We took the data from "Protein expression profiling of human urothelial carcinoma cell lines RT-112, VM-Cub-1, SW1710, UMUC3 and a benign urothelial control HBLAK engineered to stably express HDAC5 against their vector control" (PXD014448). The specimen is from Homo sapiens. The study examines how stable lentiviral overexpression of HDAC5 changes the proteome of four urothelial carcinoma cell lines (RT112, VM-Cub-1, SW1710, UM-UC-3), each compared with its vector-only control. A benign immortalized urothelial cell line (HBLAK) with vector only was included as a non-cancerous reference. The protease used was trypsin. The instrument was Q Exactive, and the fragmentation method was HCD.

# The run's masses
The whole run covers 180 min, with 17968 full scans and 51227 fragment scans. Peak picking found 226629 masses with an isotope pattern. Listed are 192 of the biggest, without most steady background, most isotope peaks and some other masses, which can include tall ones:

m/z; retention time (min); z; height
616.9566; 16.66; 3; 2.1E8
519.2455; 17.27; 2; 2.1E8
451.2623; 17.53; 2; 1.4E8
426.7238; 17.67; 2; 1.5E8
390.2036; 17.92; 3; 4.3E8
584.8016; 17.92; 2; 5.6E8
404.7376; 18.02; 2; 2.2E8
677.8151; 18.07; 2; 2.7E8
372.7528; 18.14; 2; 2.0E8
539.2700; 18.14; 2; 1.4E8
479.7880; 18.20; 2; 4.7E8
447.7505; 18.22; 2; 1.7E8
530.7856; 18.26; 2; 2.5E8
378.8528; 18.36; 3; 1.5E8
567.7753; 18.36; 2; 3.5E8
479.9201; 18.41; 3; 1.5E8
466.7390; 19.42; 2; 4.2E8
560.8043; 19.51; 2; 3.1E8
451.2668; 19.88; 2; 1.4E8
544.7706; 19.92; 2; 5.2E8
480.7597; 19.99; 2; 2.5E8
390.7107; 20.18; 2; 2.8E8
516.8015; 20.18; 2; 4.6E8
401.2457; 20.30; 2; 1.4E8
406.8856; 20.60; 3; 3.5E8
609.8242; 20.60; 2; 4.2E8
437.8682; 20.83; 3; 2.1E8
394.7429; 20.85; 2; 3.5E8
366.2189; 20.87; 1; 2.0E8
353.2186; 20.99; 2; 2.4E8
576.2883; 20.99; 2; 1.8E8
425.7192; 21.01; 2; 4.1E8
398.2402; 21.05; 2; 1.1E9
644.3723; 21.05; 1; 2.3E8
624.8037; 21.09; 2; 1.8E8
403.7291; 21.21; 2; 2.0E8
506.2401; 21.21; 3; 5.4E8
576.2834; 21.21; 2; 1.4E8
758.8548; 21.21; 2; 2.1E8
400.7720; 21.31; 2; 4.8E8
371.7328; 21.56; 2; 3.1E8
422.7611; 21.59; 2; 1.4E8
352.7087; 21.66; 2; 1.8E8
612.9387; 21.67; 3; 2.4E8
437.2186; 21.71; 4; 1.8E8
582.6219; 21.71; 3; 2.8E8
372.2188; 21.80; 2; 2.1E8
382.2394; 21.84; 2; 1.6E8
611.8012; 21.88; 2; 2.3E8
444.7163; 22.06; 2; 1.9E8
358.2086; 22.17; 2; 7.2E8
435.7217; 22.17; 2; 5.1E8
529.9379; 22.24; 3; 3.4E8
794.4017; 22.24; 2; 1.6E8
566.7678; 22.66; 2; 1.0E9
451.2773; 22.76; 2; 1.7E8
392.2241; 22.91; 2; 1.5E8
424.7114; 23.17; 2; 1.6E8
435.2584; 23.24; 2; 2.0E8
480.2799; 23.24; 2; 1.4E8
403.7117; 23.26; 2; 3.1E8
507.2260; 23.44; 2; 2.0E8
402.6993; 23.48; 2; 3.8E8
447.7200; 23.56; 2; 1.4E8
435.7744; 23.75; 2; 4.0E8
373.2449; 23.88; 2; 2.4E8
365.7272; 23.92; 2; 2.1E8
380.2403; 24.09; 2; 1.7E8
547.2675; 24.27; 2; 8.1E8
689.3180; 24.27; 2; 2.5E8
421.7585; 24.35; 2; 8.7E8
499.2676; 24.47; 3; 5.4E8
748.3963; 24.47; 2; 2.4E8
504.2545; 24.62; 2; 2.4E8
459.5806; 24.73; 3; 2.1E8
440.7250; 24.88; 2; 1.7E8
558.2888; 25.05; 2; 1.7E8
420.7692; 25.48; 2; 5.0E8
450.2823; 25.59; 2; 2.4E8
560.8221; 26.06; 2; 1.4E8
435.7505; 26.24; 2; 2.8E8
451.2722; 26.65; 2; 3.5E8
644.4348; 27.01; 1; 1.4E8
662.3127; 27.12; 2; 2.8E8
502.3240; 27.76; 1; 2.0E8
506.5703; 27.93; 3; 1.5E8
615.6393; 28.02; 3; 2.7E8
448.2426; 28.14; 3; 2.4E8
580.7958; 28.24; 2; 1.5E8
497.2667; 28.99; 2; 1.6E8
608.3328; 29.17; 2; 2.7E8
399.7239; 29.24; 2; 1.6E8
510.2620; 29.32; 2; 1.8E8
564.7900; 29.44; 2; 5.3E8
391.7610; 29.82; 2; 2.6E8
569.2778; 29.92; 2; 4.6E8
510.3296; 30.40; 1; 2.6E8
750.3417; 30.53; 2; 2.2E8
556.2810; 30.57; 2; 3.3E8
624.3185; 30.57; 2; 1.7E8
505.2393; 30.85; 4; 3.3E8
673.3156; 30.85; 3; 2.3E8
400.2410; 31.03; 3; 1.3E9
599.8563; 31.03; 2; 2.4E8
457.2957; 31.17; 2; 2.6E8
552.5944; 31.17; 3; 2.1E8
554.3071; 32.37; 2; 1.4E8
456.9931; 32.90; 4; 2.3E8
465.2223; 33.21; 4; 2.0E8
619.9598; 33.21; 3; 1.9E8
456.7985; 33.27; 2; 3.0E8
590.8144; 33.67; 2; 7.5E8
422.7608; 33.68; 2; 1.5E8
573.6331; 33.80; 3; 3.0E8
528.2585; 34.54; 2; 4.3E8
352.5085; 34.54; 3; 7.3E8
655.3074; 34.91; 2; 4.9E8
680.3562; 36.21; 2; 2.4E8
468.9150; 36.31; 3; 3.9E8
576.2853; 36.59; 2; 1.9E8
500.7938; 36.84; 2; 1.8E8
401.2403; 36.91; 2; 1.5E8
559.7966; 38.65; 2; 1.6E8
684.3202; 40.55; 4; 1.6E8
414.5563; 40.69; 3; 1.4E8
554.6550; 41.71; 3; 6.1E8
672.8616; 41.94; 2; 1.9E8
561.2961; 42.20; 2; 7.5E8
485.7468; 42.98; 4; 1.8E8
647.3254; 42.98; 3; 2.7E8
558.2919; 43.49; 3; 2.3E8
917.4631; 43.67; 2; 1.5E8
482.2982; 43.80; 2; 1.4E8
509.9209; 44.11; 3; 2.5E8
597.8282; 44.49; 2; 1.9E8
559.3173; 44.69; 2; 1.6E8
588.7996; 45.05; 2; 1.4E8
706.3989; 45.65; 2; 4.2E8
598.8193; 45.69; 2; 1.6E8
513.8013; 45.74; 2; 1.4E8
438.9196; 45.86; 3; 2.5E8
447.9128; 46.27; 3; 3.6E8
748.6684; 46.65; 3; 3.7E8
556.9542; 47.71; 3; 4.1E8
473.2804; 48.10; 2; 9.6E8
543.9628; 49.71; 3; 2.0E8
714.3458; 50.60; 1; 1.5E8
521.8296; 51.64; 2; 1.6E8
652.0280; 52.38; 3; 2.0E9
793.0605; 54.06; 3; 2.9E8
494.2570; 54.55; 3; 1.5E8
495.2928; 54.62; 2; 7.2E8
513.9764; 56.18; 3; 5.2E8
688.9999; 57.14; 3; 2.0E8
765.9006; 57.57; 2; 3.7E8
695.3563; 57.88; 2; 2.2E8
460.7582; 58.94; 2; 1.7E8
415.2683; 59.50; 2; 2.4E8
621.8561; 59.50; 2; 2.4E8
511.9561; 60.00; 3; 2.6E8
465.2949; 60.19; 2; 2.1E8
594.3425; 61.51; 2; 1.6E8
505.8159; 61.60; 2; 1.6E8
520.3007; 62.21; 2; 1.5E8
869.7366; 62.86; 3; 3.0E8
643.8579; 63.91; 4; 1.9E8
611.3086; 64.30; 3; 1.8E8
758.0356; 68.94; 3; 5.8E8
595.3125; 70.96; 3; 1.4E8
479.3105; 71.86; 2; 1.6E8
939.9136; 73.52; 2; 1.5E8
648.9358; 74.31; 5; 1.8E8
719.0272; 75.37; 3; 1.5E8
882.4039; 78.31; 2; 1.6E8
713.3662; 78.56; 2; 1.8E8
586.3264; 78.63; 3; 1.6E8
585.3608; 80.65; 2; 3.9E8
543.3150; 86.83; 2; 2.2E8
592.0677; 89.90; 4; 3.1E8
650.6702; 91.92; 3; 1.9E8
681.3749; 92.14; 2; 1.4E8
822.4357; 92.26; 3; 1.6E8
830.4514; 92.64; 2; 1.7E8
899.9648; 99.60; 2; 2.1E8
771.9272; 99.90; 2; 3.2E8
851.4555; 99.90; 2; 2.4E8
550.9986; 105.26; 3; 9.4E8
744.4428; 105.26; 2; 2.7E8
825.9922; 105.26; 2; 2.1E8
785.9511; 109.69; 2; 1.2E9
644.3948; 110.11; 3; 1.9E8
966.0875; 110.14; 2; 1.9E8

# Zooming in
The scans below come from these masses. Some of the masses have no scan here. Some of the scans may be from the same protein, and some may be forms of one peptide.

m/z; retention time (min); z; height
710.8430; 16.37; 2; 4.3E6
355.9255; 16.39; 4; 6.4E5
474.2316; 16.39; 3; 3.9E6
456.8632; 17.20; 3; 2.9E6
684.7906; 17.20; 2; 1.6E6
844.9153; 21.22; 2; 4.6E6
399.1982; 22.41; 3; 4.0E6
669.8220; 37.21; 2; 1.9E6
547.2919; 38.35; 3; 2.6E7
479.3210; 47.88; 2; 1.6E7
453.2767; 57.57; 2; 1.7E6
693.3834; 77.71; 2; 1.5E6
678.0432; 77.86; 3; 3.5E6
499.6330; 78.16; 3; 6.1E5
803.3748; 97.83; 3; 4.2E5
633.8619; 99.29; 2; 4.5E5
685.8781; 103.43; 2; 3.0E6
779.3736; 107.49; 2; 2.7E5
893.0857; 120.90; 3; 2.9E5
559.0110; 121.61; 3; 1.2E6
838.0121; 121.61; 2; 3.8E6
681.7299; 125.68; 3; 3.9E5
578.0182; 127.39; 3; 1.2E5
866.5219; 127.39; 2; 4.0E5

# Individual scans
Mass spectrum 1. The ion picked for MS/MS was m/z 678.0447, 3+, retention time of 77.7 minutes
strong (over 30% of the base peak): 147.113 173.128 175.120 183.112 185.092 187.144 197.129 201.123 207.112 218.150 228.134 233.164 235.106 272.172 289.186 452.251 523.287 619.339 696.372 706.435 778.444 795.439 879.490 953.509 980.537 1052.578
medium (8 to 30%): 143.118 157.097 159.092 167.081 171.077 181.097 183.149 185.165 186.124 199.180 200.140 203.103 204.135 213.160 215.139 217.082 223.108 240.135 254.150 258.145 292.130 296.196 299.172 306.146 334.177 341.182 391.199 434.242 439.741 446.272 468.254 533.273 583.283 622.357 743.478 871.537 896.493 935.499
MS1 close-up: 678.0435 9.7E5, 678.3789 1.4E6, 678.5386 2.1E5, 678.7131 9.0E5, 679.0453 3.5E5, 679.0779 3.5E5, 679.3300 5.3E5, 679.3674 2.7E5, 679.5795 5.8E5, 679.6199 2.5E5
Fragment annotation: 953.509: b9 | 696.372: b6 | 235.106: int FS | 147.113: y1 | 452.251: y4 | 778.444: y8 | 523.287: y5 | 795.439: b7 | 289.186: y3 | 619.339: y13++ | 980.537: y10 | 185.092: int TT-H2O | 879.490: y9 | 201.123: y2-NH3 | 218.150: y2 | 207.112: int FS-CO | 228.134: int GVA | 1052.578: b10 | 258.145: int VTG | 583.283: b5 | 439.741: b8-H2O++ | 157.097: int GV | 468.254: b9-H2O++ | 240.135: int VTG-H2O | 186.124: b2 | 306.146: int AYA | 622.357: y6 | 935.499: b9-H2O | 185.165: int LV-CO | 896.493: b8 | 292.130: int GFS | 334.177: int VAY | 203.103: int TT | 213.160: int LV | 391.199: int GVAY | 200.140: y2-H2O | 434.242: y4-H2O
Ranked matches:
* KGFSYLVTGVTTVGVAYAAK (confident, 99%)
Protein: Cytochrome b-c1 complex subunit Rieske, mitochondrial (UQCRFS1, P47985) (or a close relative)

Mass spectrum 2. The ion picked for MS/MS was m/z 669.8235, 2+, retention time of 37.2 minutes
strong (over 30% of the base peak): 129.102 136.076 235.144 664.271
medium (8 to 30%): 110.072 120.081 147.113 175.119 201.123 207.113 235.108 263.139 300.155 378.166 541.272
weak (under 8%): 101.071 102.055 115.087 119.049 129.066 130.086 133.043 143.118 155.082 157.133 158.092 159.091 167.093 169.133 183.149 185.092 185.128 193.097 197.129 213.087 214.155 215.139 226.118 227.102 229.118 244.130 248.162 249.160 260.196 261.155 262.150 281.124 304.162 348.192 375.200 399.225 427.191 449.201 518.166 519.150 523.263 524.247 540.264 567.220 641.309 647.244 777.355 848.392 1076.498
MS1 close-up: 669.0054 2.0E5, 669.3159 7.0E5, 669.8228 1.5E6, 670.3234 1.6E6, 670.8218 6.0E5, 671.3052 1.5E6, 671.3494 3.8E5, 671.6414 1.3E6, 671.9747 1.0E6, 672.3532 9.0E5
Fragment annotation: 136.076: immonium Y | 129.102: y1-H2O | 147.113: y1 | 101.071: a1 | 777.355: b6 | 848.392: b7 | 130.086: y1-NH3 | 102.055: immonium E | 248.162: y2
Ranked matches:
* QYSQRNAENTK (likely, 70%)
* YALYDATYETK via the M+1 peak (unlikely, 5%)
* anything else (unlikely, 25%)
Protein: Calcyphosin-2 (CAPS2, Q9BXY5), if the peptide is right

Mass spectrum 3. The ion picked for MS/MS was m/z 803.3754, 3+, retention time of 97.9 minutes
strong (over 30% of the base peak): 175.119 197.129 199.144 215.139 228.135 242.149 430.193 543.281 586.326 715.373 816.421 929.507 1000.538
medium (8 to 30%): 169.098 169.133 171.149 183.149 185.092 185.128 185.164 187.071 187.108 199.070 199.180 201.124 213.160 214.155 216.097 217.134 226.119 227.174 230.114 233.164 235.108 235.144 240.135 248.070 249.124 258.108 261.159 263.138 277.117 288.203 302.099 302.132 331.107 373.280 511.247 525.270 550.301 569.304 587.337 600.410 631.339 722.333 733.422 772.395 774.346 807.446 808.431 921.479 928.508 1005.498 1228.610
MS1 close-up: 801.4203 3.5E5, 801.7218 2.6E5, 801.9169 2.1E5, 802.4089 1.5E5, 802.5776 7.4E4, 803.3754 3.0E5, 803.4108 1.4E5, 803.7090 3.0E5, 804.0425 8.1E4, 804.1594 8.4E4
Fragment annotation: 586.326: y5 | 175.119: y1 | 816.421: y7 | 929.507: y8 | 1000.538: y9 | 715.373: y6 | 288.203: y2 | 248.070: b2 | 302.132: int SVD | 569.304: y5-NH3 | 302.099: int DAD | 331.107: b3-H2O
Ranked matches:
* SC(+57.02)TYYFSVDADVALTEPNSLR (probable, 90%)
Protein: Procollagen-lysine,2-oxoglutarate 5-dioxygenase 1 (PLOD1, Q02809)

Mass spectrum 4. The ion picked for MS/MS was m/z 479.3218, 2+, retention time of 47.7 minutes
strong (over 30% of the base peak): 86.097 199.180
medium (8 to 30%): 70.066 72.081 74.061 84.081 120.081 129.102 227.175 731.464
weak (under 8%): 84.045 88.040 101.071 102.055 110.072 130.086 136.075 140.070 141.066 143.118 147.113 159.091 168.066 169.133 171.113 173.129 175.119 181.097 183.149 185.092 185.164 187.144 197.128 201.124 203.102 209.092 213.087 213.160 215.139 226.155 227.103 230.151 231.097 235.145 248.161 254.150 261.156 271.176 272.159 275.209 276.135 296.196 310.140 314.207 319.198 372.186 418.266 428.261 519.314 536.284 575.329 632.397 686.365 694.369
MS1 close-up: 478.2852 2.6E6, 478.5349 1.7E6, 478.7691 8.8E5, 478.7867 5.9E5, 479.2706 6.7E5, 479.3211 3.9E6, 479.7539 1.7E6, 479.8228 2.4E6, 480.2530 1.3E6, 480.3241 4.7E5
Fragment annotation: 86.097: immonium L/I | 199.180: a2 | 72.081: immonium V | 129.102: y1-H2O | 227.175: b2 | 84.081: immonium K-NH3 | 74.061: immonium T | 731.464: y7 | 185.164: int LV-CO | 147.113: y1 | 319.198: y3 | 187.144: int IT-CO | 519.314: y5 | 215.139: int IT | 632.397: y6 | 248.161: y2 | 296.196: int VIT-H2O | 213.160: int LV | 197.128: int IT-H2O | 130.086: y1-NH3 | 314.207: int VIT | 143.118: int VA-CO | 201.124: y4-NH3++ | 418.266: y4 | 254.150: int TVA-H2O | 171.113: int VA | 272.159: int TVA | 230.151: y2-H2O
Ranked matches:
* LLVITVATK (possible, 50%)
* LLVLTVATK (possible, 50%)
Protein: Procollagen-lysine,2-oxoglutarate 5-dioxygenase 1 (PLOD1, Q02809) (or a close relative)

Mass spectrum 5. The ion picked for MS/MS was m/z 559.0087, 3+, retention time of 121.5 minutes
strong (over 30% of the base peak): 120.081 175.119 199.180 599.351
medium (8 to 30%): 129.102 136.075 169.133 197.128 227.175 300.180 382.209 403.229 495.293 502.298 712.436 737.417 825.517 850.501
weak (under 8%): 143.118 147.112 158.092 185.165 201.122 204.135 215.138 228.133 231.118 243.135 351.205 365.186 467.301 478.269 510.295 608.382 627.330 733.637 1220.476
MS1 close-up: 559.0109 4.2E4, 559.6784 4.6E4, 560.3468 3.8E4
Fragment annotation: 599.351: y5 | 175.119: y1 | 199.180: a2 | 227.175: b2 | 495.293: int PGLNI | 197.128: int PV | 300.180: y5++ | 712.436: y6 | 403.229: y3 | 825.517: y7 | 169.133: int PV-CO | 737.417: b7 | 382.209: int PGLN | 850.501: b8 | 502.298: y4 | 243.135: int LE | 158.092: y1-NH3 | 228.133: int LN | 510.295: b5 | 215.138: int LE-CO
Ranked matches:
* ILEPGLNILIPVLDR (confident, 99%)
Protein: Stomatin-like protein 2, mitochondrial (STOML2, Q9UJZ1)

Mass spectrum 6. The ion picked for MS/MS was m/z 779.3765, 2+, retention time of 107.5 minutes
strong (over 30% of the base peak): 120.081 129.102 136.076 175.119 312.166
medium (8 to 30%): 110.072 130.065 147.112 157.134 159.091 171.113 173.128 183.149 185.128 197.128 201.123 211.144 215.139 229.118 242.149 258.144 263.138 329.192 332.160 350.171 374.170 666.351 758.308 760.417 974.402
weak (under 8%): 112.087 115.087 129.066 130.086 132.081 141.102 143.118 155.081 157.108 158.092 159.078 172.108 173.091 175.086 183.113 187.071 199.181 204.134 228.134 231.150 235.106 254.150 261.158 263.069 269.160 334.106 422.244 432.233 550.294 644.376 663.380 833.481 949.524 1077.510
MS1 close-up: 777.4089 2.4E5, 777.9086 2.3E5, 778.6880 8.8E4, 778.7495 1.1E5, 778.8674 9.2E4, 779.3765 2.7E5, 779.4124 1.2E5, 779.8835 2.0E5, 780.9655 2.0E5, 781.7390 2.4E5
Fragment annotation: no assignments
Ranked matches: no confident match

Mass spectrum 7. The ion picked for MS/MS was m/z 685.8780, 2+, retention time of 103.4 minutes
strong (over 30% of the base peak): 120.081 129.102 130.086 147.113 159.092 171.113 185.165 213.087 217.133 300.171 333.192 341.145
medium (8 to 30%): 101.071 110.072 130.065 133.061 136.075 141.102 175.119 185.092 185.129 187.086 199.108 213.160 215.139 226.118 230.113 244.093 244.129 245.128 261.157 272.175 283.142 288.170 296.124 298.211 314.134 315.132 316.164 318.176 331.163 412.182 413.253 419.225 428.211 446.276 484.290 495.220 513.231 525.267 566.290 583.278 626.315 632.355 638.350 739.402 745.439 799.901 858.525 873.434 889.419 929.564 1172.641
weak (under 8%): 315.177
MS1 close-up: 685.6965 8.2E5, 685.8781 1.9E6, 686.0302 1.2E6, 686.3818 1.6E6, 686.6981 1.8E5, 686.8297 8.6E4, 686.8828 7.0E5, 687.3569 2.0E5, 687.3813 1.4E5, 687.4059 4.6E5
Fragment annotation: 159.092: immonium W | 333.192: y2 | 129.102: y1-H2O | 147.113: y1 | 171.113: a2 | 213.087: int PD | 130.086: y1-NH3 | 341.145: int PDQ | 300.171: int LW | 446.276: y3 | 199.108: b2 | 745.439: y5 | 632.355: y4 | 412.182: int PDQA | 413.253: int ILW | 185.092: int PD-CO | 1172.641: y9 | 314.134: b3 | 858.525: y6 | 525.267: int PDQAI | 244.093: int DQ | 929.564: y7 | 101.071: immonium Q | 315.132: int DQA | 513.231: b5 | 272.175: int LW-CO | 484.290: int AILW | 316.164: y2-NH3 | 296.124: b3-H2O | 495.220: b5-H2O | 298.211: int AIL | 626.315: b6 | 638.350: int PDQAIL | 739.402: b7 | 428.211: int DQAI | 185.129: int AI
Ranked matches:
* TPDQAILWLWK (confident, 99%)
Protein: Sulfhydryl oxidase 2 (QSOX2, Q6ZRP7)

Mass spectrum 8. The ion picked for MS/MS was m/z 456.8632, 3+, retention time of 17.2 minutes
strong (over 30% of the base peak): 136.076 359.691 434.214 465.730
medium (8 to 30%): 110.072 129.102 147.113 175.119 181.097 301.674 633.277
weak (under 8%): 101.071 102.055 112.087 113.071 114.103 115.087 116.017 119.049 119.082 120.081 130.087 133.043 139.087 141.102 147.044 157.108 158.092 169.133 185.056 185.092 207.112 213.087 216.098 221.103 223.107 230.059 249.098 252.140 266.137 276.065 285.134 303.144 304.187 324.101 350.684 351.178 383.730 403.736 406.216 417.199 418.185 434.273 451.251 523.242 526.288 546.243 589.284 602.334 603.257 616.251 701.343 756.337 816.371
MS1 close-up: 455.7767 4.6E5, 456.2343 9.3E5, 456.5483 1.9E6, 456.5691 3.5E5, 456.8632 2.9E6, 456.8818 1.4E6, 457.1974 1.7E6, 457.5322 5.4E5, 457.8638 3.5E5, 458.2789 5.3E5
Fragment annotation: 136.076: immonium Y | 465.730: y7++ | 359.691: y5++ | 110.072: immonium H | 175.119: y1 | 603.257: y9++ | 112.087: immonium R-NH3 | 133.043: immonium C(cam) | 213.087: int DP | 351.178: y5-NH3++ | 276.065: int C(+57.02)D | 185.092: int DP-CO | 451.251: y3-NH3 | 701.343: y5-NH3 | 816.371: y6-NH3 | 523.242: y8++ | 324.101: b2 | 157.108: y1-H2O | 158.092: y1-NH3 | 756.337: int PDSYHR | 350.684: y5-H2O++
Ranked matches:
* YC(+57.02)DPDSYHRR (confident, 99%)
Protein: Splicing factor U2AF 65 kDa subunit (U2AF2, P26368)

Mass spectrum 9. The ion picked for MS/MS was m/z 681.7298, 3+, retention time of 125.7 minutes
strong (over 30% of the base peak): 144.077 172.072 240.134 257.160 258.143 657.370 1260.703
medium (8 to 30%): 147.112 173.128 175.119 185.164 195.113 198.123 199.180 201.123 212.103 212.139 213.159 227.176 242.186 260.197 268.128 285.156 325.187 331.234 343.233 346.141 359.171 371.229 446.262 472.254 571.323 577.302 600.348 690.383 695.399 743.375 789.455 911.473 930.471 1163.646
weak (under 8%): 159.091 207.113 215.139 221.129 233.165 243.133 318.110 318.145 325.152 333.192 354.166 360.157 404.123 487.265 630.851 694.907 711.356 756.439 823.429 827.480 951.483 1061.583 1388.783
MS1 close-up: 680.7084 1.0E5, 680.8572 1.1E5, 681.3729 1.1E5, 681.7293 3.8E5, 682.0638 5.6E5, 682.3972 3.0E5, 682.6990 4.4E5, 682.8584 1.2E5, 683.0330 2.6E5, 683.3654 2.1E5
Fragment annotation: 257.160: a2 | 240.134: int LGS-H2O | 1260.703: y12 | 144.077: a1 | 258.143: int LGS | 172.072: b1 | 285.156: b2 | 690.383: y6 | 242.186: y2-H2O | 571.323: b11++ | 577.302: y5 | 212.103: int PGG | 199.180: int LL-CO | 185.164: int LV-CO | 147.112: y1 | 789.455: y7 | 359.171: int PGGF | 201.123: int SL | 260.197: y2 | 446.262: y4 | 331.234: y3 | 173.128: int SL-CO | 213.159: int LV | 227.176: int LL | 268.128: b2-NH3 | 1163.646: y11 | 371.229: int LGSL | 472.254: int PGGFL | 318.110: int MDA | 325.152: b3-NH3 | 1388.783: y13 | 694.907: y13++ | 360.157: int IMD | 630.851: y12++
Ranked matches:
* (+57.02)-NLGSLLKPGGFLVIMDALK (probable, 85%)
* anything else (unlikely, 15%)
Protein: Nicotinamide N-methyltransferase (NNMT, P40261)

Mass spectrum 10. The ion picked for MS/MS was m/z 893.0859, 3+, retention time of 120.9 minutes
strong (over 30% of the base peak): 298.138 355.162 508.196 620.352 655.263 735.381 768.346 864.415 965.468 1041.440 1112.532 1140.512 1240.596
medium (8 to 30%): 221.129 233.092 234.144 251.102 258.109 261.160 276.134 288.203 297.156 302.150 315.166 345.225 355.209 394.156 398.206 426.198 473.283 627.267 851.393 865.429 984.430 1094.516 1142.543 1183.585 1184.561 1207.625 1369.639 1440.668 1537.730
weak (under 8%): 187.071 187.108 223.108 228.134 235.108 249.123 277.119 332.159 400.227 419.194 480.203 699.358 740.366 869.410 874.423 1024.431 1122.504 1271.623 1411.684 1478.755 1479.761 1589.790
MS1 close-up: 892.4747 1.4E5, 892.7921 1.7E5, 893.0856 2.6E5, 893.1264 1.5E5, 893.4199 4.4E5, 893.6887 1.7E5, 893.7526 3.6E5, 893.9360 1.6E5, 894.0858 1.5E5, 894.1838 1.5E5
Fragment annotation: 655.263: b5 | 1112.532: y9 | 965.468: y8 | 1041.440: b9 | 508.196: b4 | 620.352: y5 | 298.138: int PAE | 768.346: b6 | 1140.512: b10 | 1240.596: y11 | 735.381: y6 | 864.415: y7 | 355.162: int PAEG | 627.267: a5 | 1537.730: y14 | 394.156: b3 | 984.430: b8 | 345.225: y3 | 1369.639: y12 | 1183.585: y10 | 426.198: b7-H2O++ | 258.109: int AEG | 261.160: int FL | 1142.543: y21++ | 1440.668: y13 | 851.393: b7-H2O | 276.134: int FQ | 221.129: int FT-CO | 1094.516: y9-H2O | 473.283: y4 | 288.203: y2 | 1122.504: b10-H2O | 249.123: int FT | 1024.431: b9-NH3 | 480.203: a4 | 869.410: b7 | 187.071: int EG
Ranked matches:
* C(+39.99)LHNFLTDGVPAEGAFTEDFQGLR (likely, 70%)
* anything else (unlikely, 30%)
Protein: Gasdermin-D (GSDMD, P57764), if the peptide is right

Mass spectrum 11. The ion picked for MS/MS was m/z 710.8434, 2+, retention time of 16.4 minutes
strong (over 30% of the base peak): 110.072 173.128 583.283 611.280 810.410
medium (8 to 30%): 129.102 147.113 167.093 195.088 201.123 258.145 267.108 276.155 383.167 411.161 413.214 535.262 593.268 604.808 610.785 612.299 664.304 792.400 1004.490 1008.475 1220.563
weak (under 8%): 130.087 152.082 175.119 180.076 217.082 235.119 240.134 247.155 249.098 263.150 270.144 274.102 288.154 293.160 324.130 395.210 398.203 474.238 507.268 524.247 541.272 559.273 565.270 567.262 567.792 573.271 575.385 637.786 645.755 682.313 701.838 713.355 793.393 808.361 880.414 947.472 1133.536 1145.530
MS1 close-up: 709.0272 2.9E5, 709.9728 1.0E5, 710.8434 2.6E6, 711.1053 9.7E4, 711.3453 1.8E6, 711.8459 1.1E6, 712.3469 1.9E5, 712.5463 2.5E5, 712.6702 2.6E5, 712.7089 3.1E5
Fragment annotation: 810.410: y7 | 110.072: immonium H | 173.128: a2 | 583.283: a6 | 611.280: b6 | 201.123: b2 | 413.214: y3 | 1008.475: b10 | 664.304: int PTAQHE | 258.145: y2-H2O | 129.102: y1-H2O | 276.155: y2 | 535.262: int PTAQH | 1220.563: y11 | 167.093: int GH-CO | 195.088: int GH | 1004.490: y9 | 267.108: int HE | 792.400: y7-H2O | 610.785: y11++ | 147.113: y1 | 411.161: int SEGH | 593.268: b6-H2O | 474.238: y8++ | 270.144: b3-H2O | 713.355: y6 | 288.154: b3 | 524.247: y4-NH3 | 947.472: y8 | 398.203: int PTAQ | 274.102: int SEG | 217.082: int SE | 541.272: y4 | 130.087: y1-NH3 | 249.098: int HE-H2O | 880.414: b9 | 324.130: int EGH | 573.271: b11++ | 701.838: prec-H2O++ | 1133.536: y10 | 1145.530: b11 | 637.786: b12++ | 235.119: int HP
Ranked matches:
* SLSEGHPTAQHEK (confident, 99%)
Protein: Very long-chain specific acyl-CoA dehydrogenase, mitochondrial (ACADVL, P49748)

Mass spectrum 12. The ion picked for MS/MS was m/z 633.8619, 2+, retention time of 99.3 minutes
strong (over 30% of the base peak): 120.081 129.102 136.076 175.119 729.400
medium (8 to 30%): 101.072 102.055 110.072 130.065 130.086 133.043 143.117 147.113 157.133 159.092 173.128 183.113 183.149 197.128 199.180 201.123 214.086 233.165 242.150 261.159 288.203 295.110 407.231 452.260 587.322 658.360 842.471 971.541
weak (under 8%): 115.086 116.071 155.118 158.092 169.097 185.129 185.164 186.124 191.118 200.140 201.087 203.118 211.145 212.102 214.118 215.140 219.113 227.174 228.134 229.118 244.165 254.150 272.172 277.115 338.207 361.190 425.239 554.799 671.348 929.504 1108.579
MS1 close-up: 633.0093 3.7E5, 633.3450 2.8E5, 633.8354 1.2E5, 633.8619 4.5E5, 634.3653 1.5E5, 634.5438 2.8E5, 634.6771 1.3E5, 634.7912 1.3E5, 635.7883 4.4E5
Fragment annotation: 729.400: y7 | 175.119: y1 | 658.360: y6 | 101.072: immonium Q | 407.231: b4-H2O | 842.471: y8 | 587.322: y5 | 197.128: a2 | 338.207: b3 | 929.504: y9 | 425.239: b4 | 158.092: y1-NH3
Ranked matches:
* (-17.03)-QLLSLAANGIQR (confident, 99%)
Protein: Nucleoporin p58/p45 (NUP58, Q9BVL2)

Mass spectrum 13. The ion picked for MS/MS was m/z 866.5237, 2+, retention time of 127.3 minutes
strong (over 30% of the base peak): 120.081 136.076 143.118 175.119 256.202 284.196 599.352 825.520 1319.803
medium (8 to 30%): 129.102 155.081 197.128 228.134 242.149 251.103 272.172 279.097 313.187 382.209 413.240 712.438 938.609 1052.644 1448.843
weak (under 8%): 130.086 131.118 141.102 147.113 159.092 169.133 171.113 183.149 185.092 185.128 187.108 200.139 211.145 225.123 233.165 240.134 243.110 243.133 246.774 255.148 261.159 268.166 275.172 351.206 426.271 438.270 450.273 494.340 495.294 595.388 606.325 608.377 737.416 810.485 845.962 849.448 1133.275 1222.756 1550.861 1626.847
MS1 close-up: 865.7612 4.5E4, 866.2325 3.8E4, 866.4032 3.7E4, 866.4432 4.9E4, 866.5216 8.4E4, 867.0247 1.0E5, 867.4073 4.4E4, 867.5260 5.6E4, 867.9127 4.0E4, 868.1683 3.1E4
Compared with scan 5, the neutral mass is about 57.03 Da heavier. Shared peaks include that scan's y1, y5, y6 and y7. Shifted by that mass: scan 5's b2 to 284.196.
Fragment annotation: 256.202: a2 | 143.118: a1 | 1319.803: y12 | 599.352: y5 | 284.196: b2 | 175.119: y1 | 825.520: y7 | 155.081: int PG | 382.209: int PGLN | 712.438: y6 | 1052.644: y9 | 1448.843: y13 | 197.128: int PV | 413.240: b3 | 938.609: y8 | 228.134: int LN | 495.294: int PGLNI | 608.377: int PGLNIL | 183.149: int IP-CO | 211.145: int IP | 243.133: int LE | 1222.756: y11 | 171.113: b1 | 225.123: int LE-H2O | 169.133: int PV-CO | 200.139: int LN-CO | 268.166: int PGL
Ranked matches:
* (+57.02)-ILEPGLNILIPVLDR (probable, 90%)
Protein: Stomatin-like protein 2, mitochondrial (STOML2, Q9UJZ1)

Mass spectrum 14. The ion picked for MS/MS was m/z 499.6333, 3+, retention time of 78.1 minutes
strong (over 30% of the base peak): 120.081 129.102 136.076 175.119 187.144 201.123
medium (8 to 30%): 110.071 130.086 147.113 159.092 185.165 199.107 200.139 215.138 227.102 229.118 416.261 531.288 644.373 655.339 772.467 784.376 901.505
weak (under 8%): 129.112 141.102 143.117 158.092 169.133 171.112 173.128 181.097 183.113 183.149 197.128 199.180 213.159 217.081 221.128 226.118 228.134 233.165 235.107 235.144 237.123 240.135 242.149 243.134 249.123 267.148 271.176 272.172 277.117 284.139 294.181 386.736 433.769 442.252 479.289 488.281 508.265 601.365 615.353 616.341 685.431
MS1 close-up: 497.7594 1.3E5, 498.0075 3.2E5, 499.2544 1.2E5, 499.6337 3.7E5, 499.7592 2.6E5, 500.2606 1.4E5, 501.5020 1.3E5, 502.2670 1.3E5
Fragment annotation: 129.102: a1 | 644.373: y5 | 772.467: y6 | 147.113: y1 | 130.086: y1-NH3 | 159.092: immonium W | 386.736: y6++
Ranked matches:
* (+57.02)-VNLEVIKPWITK (unlikely, 35%)
* anything else (likely, 65%)
Protein: Serine/arginine repetitive matrix protein 1 (SRRM1, Q8IYB3), if the peptide is right

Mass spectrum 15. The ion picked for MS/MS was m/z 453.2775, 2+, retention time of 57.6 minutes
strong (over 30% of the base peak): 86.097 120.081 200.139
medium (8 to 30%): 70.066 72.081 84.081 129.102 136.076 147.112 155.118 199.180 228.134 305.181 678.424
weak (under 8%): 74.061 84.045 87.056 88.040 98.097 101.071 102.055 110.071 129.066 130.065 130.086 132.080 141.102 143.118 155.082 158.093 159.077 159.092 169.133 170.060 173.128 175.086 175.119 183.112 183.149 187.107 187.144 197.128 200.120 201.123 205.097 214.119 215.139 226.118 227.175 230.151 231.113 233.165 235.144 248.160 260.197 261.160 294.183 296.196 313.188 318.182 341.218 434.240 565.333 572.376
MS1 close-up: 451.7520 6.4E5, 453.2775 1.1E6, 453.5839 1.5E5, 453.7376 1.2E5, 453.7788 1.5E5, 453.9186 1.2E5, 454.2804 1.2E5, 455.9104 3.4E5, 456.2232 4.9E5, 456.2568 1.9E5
Fragment annotation: 86.097: immonium L/I | 200.139: a2 | 120.081: immonium F | 129.102: y1-H2O | 678.424: y6 | 147.112: y1 | 84.081: immonium K-NH3 | 199.180: int IL-CO | 228.134: b2 | 305.181: y3 | 87.056: a1 | 565.333: y5 | 130.086: y1-NH3 | 227.175: int IL | 74.061: immonium T | 233.165: int LF-CO | 248.160: y2 | 261.160: int LF | 341.218: b3 | 230.151: y2-H2O | 434.240: y4-H2O | 205.097: int FG | 159.077: int GT | 318.182: int LFG
Ranked matches:
* (+57.02)-GILLFGTK (likely, 65%)
* anything else (unlikely, 35%)
Protein: Very long-chain specific acyl-CoA dehydrogenase, mitochondrial (ACADVL, P49748), if the peptide is right

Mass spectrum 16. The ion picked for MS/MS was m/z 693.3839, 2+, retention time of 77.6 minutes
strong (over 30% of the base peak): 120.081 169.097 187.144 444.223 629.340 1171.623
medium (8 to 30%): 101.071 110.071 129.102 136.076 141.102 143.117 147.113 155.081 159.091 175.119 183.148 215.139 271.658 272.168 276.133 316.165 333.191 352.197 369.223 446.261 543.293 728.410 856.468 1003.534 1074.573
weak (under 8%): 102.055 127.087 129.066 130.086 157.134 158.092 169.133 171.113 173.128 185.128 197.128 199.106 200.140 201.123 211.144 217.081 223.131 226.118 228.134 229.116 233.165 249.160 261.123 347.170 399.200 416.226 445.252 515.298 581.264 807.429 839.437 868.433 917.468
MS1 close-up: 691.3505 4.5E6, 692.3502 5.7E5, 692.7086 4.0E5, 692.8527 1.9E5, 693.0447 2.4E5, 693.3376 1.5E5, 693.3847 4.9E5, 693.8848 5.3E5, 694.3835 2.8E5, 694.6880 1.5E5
Fragment annotation: 629.340: y5 | 187.144: a2 | 169.097: int PA | 120.081: immonium F | 1171.623: y10 | 444.223: int PAFQ | 141.102: int PA-CO | 136.076: immonium Y | 175.119: y1 | 1003.534: y8 | 728.410: y6 | 856.468: y7 | 101.071: immonium Q | 215.139: b2 | 276.133: int FQ | 369.223: y3 | 1074.573: y9 | 352.197: y3-NH3 | 316.165: int PAF | 543.293: int PAFQV | 183.148: int LP-CO | 228.134: int QV | 197.128: b2-H2O | 211.144: int LP | 347.170: int AFQ | 200.140: int QV-CO | 839.437: y7-NH3 | 158.092: y1-NH3 | 261.123: int PY
Ranked matches:
* TLPAFQVPYPPR (confident, 99%)
Protein: Endoplasmic reticulum protein SC65 (P3H4, Q92791)

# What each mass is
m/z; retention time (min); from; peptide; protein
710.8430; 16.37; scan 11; SLSEGHPTAQHEK; ACADVL
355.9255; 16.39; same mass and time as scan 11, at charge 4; SLSEGHPTAQHEK; ACADVL
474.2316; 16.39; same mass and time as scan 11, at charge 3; SLSEGHPTAQHEK; ACADVL
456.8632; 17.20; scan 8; YC(+57.02)DPDSYHRR; U2AF2
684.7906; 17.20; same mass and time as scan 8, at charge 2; YC(+57.02)DPDSYHRR; U2AF2
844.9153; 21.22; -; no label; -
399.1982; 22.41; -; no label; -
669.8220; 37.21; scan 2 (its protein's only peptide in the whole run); QYSQRNAENTK (uncertain); CAPS2, if the peptide is right (rests on one peptide)
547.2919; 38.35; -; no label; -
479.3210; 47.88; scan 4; LLVITVATK (I or L uncertain); PLOD1 (or a close relative)
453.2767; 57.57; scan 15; (+57.02)-GILLFGTK (uncertain); ACADVL, if the peptide is right
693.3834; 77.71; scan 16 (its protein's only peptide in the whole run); TLPAFQVPYPPR; P3H4 (rests on one peptide)
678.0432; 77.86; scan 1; KGFSYLVTGVTTVGVAYAAK; UQCRFS1 (or a close relative)
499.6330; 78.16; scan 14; (+57.02)-VNLEVIKPWITK (only a guess); SRRM1, if the peptide is right
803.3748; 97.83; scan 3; SC(+57.02)TYYFSVDADVALTEPNSLR; PLOD1
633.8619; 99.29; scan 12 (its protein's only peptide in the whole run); (-17.03)-QLLSLAANGIQR; NUP58 (rests on one peptide)
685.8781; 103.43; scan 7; TPDQAILWLWK; QSOX2
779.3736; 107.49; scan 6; no label; -
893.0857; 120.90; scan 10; C(+39.99)LHNFLTDGVPAEGAFTEDFQGLR (uncertain); GSDMD, if the peptide is right
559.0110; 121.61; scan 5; ILEPGLNILIPVLDR; STOML2
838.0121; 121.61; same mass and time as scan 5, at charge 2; ILEPGLNILIPVLDR; STOML2
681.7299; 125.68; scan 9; (+57.02)-NLGSLLKPGGFLVIMDALK; NNMT
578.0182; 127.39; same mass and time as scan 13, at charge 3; (+57.02)-ILEPGLNILIPVLDR; STOML2
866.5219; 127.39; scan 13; (+57.02)-ILEPGLNILIPVLDR; STOML2

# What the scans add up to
- Scans 3 and 4: 2 peptides of Procollagen-lysine,2-oxoglutarate 5-dioxygenase 1 (PLOD1, Q02809). These scans cover residues 28-36 and 374-394 of its 727 residues. 1 of the peptides could also come from a close relative.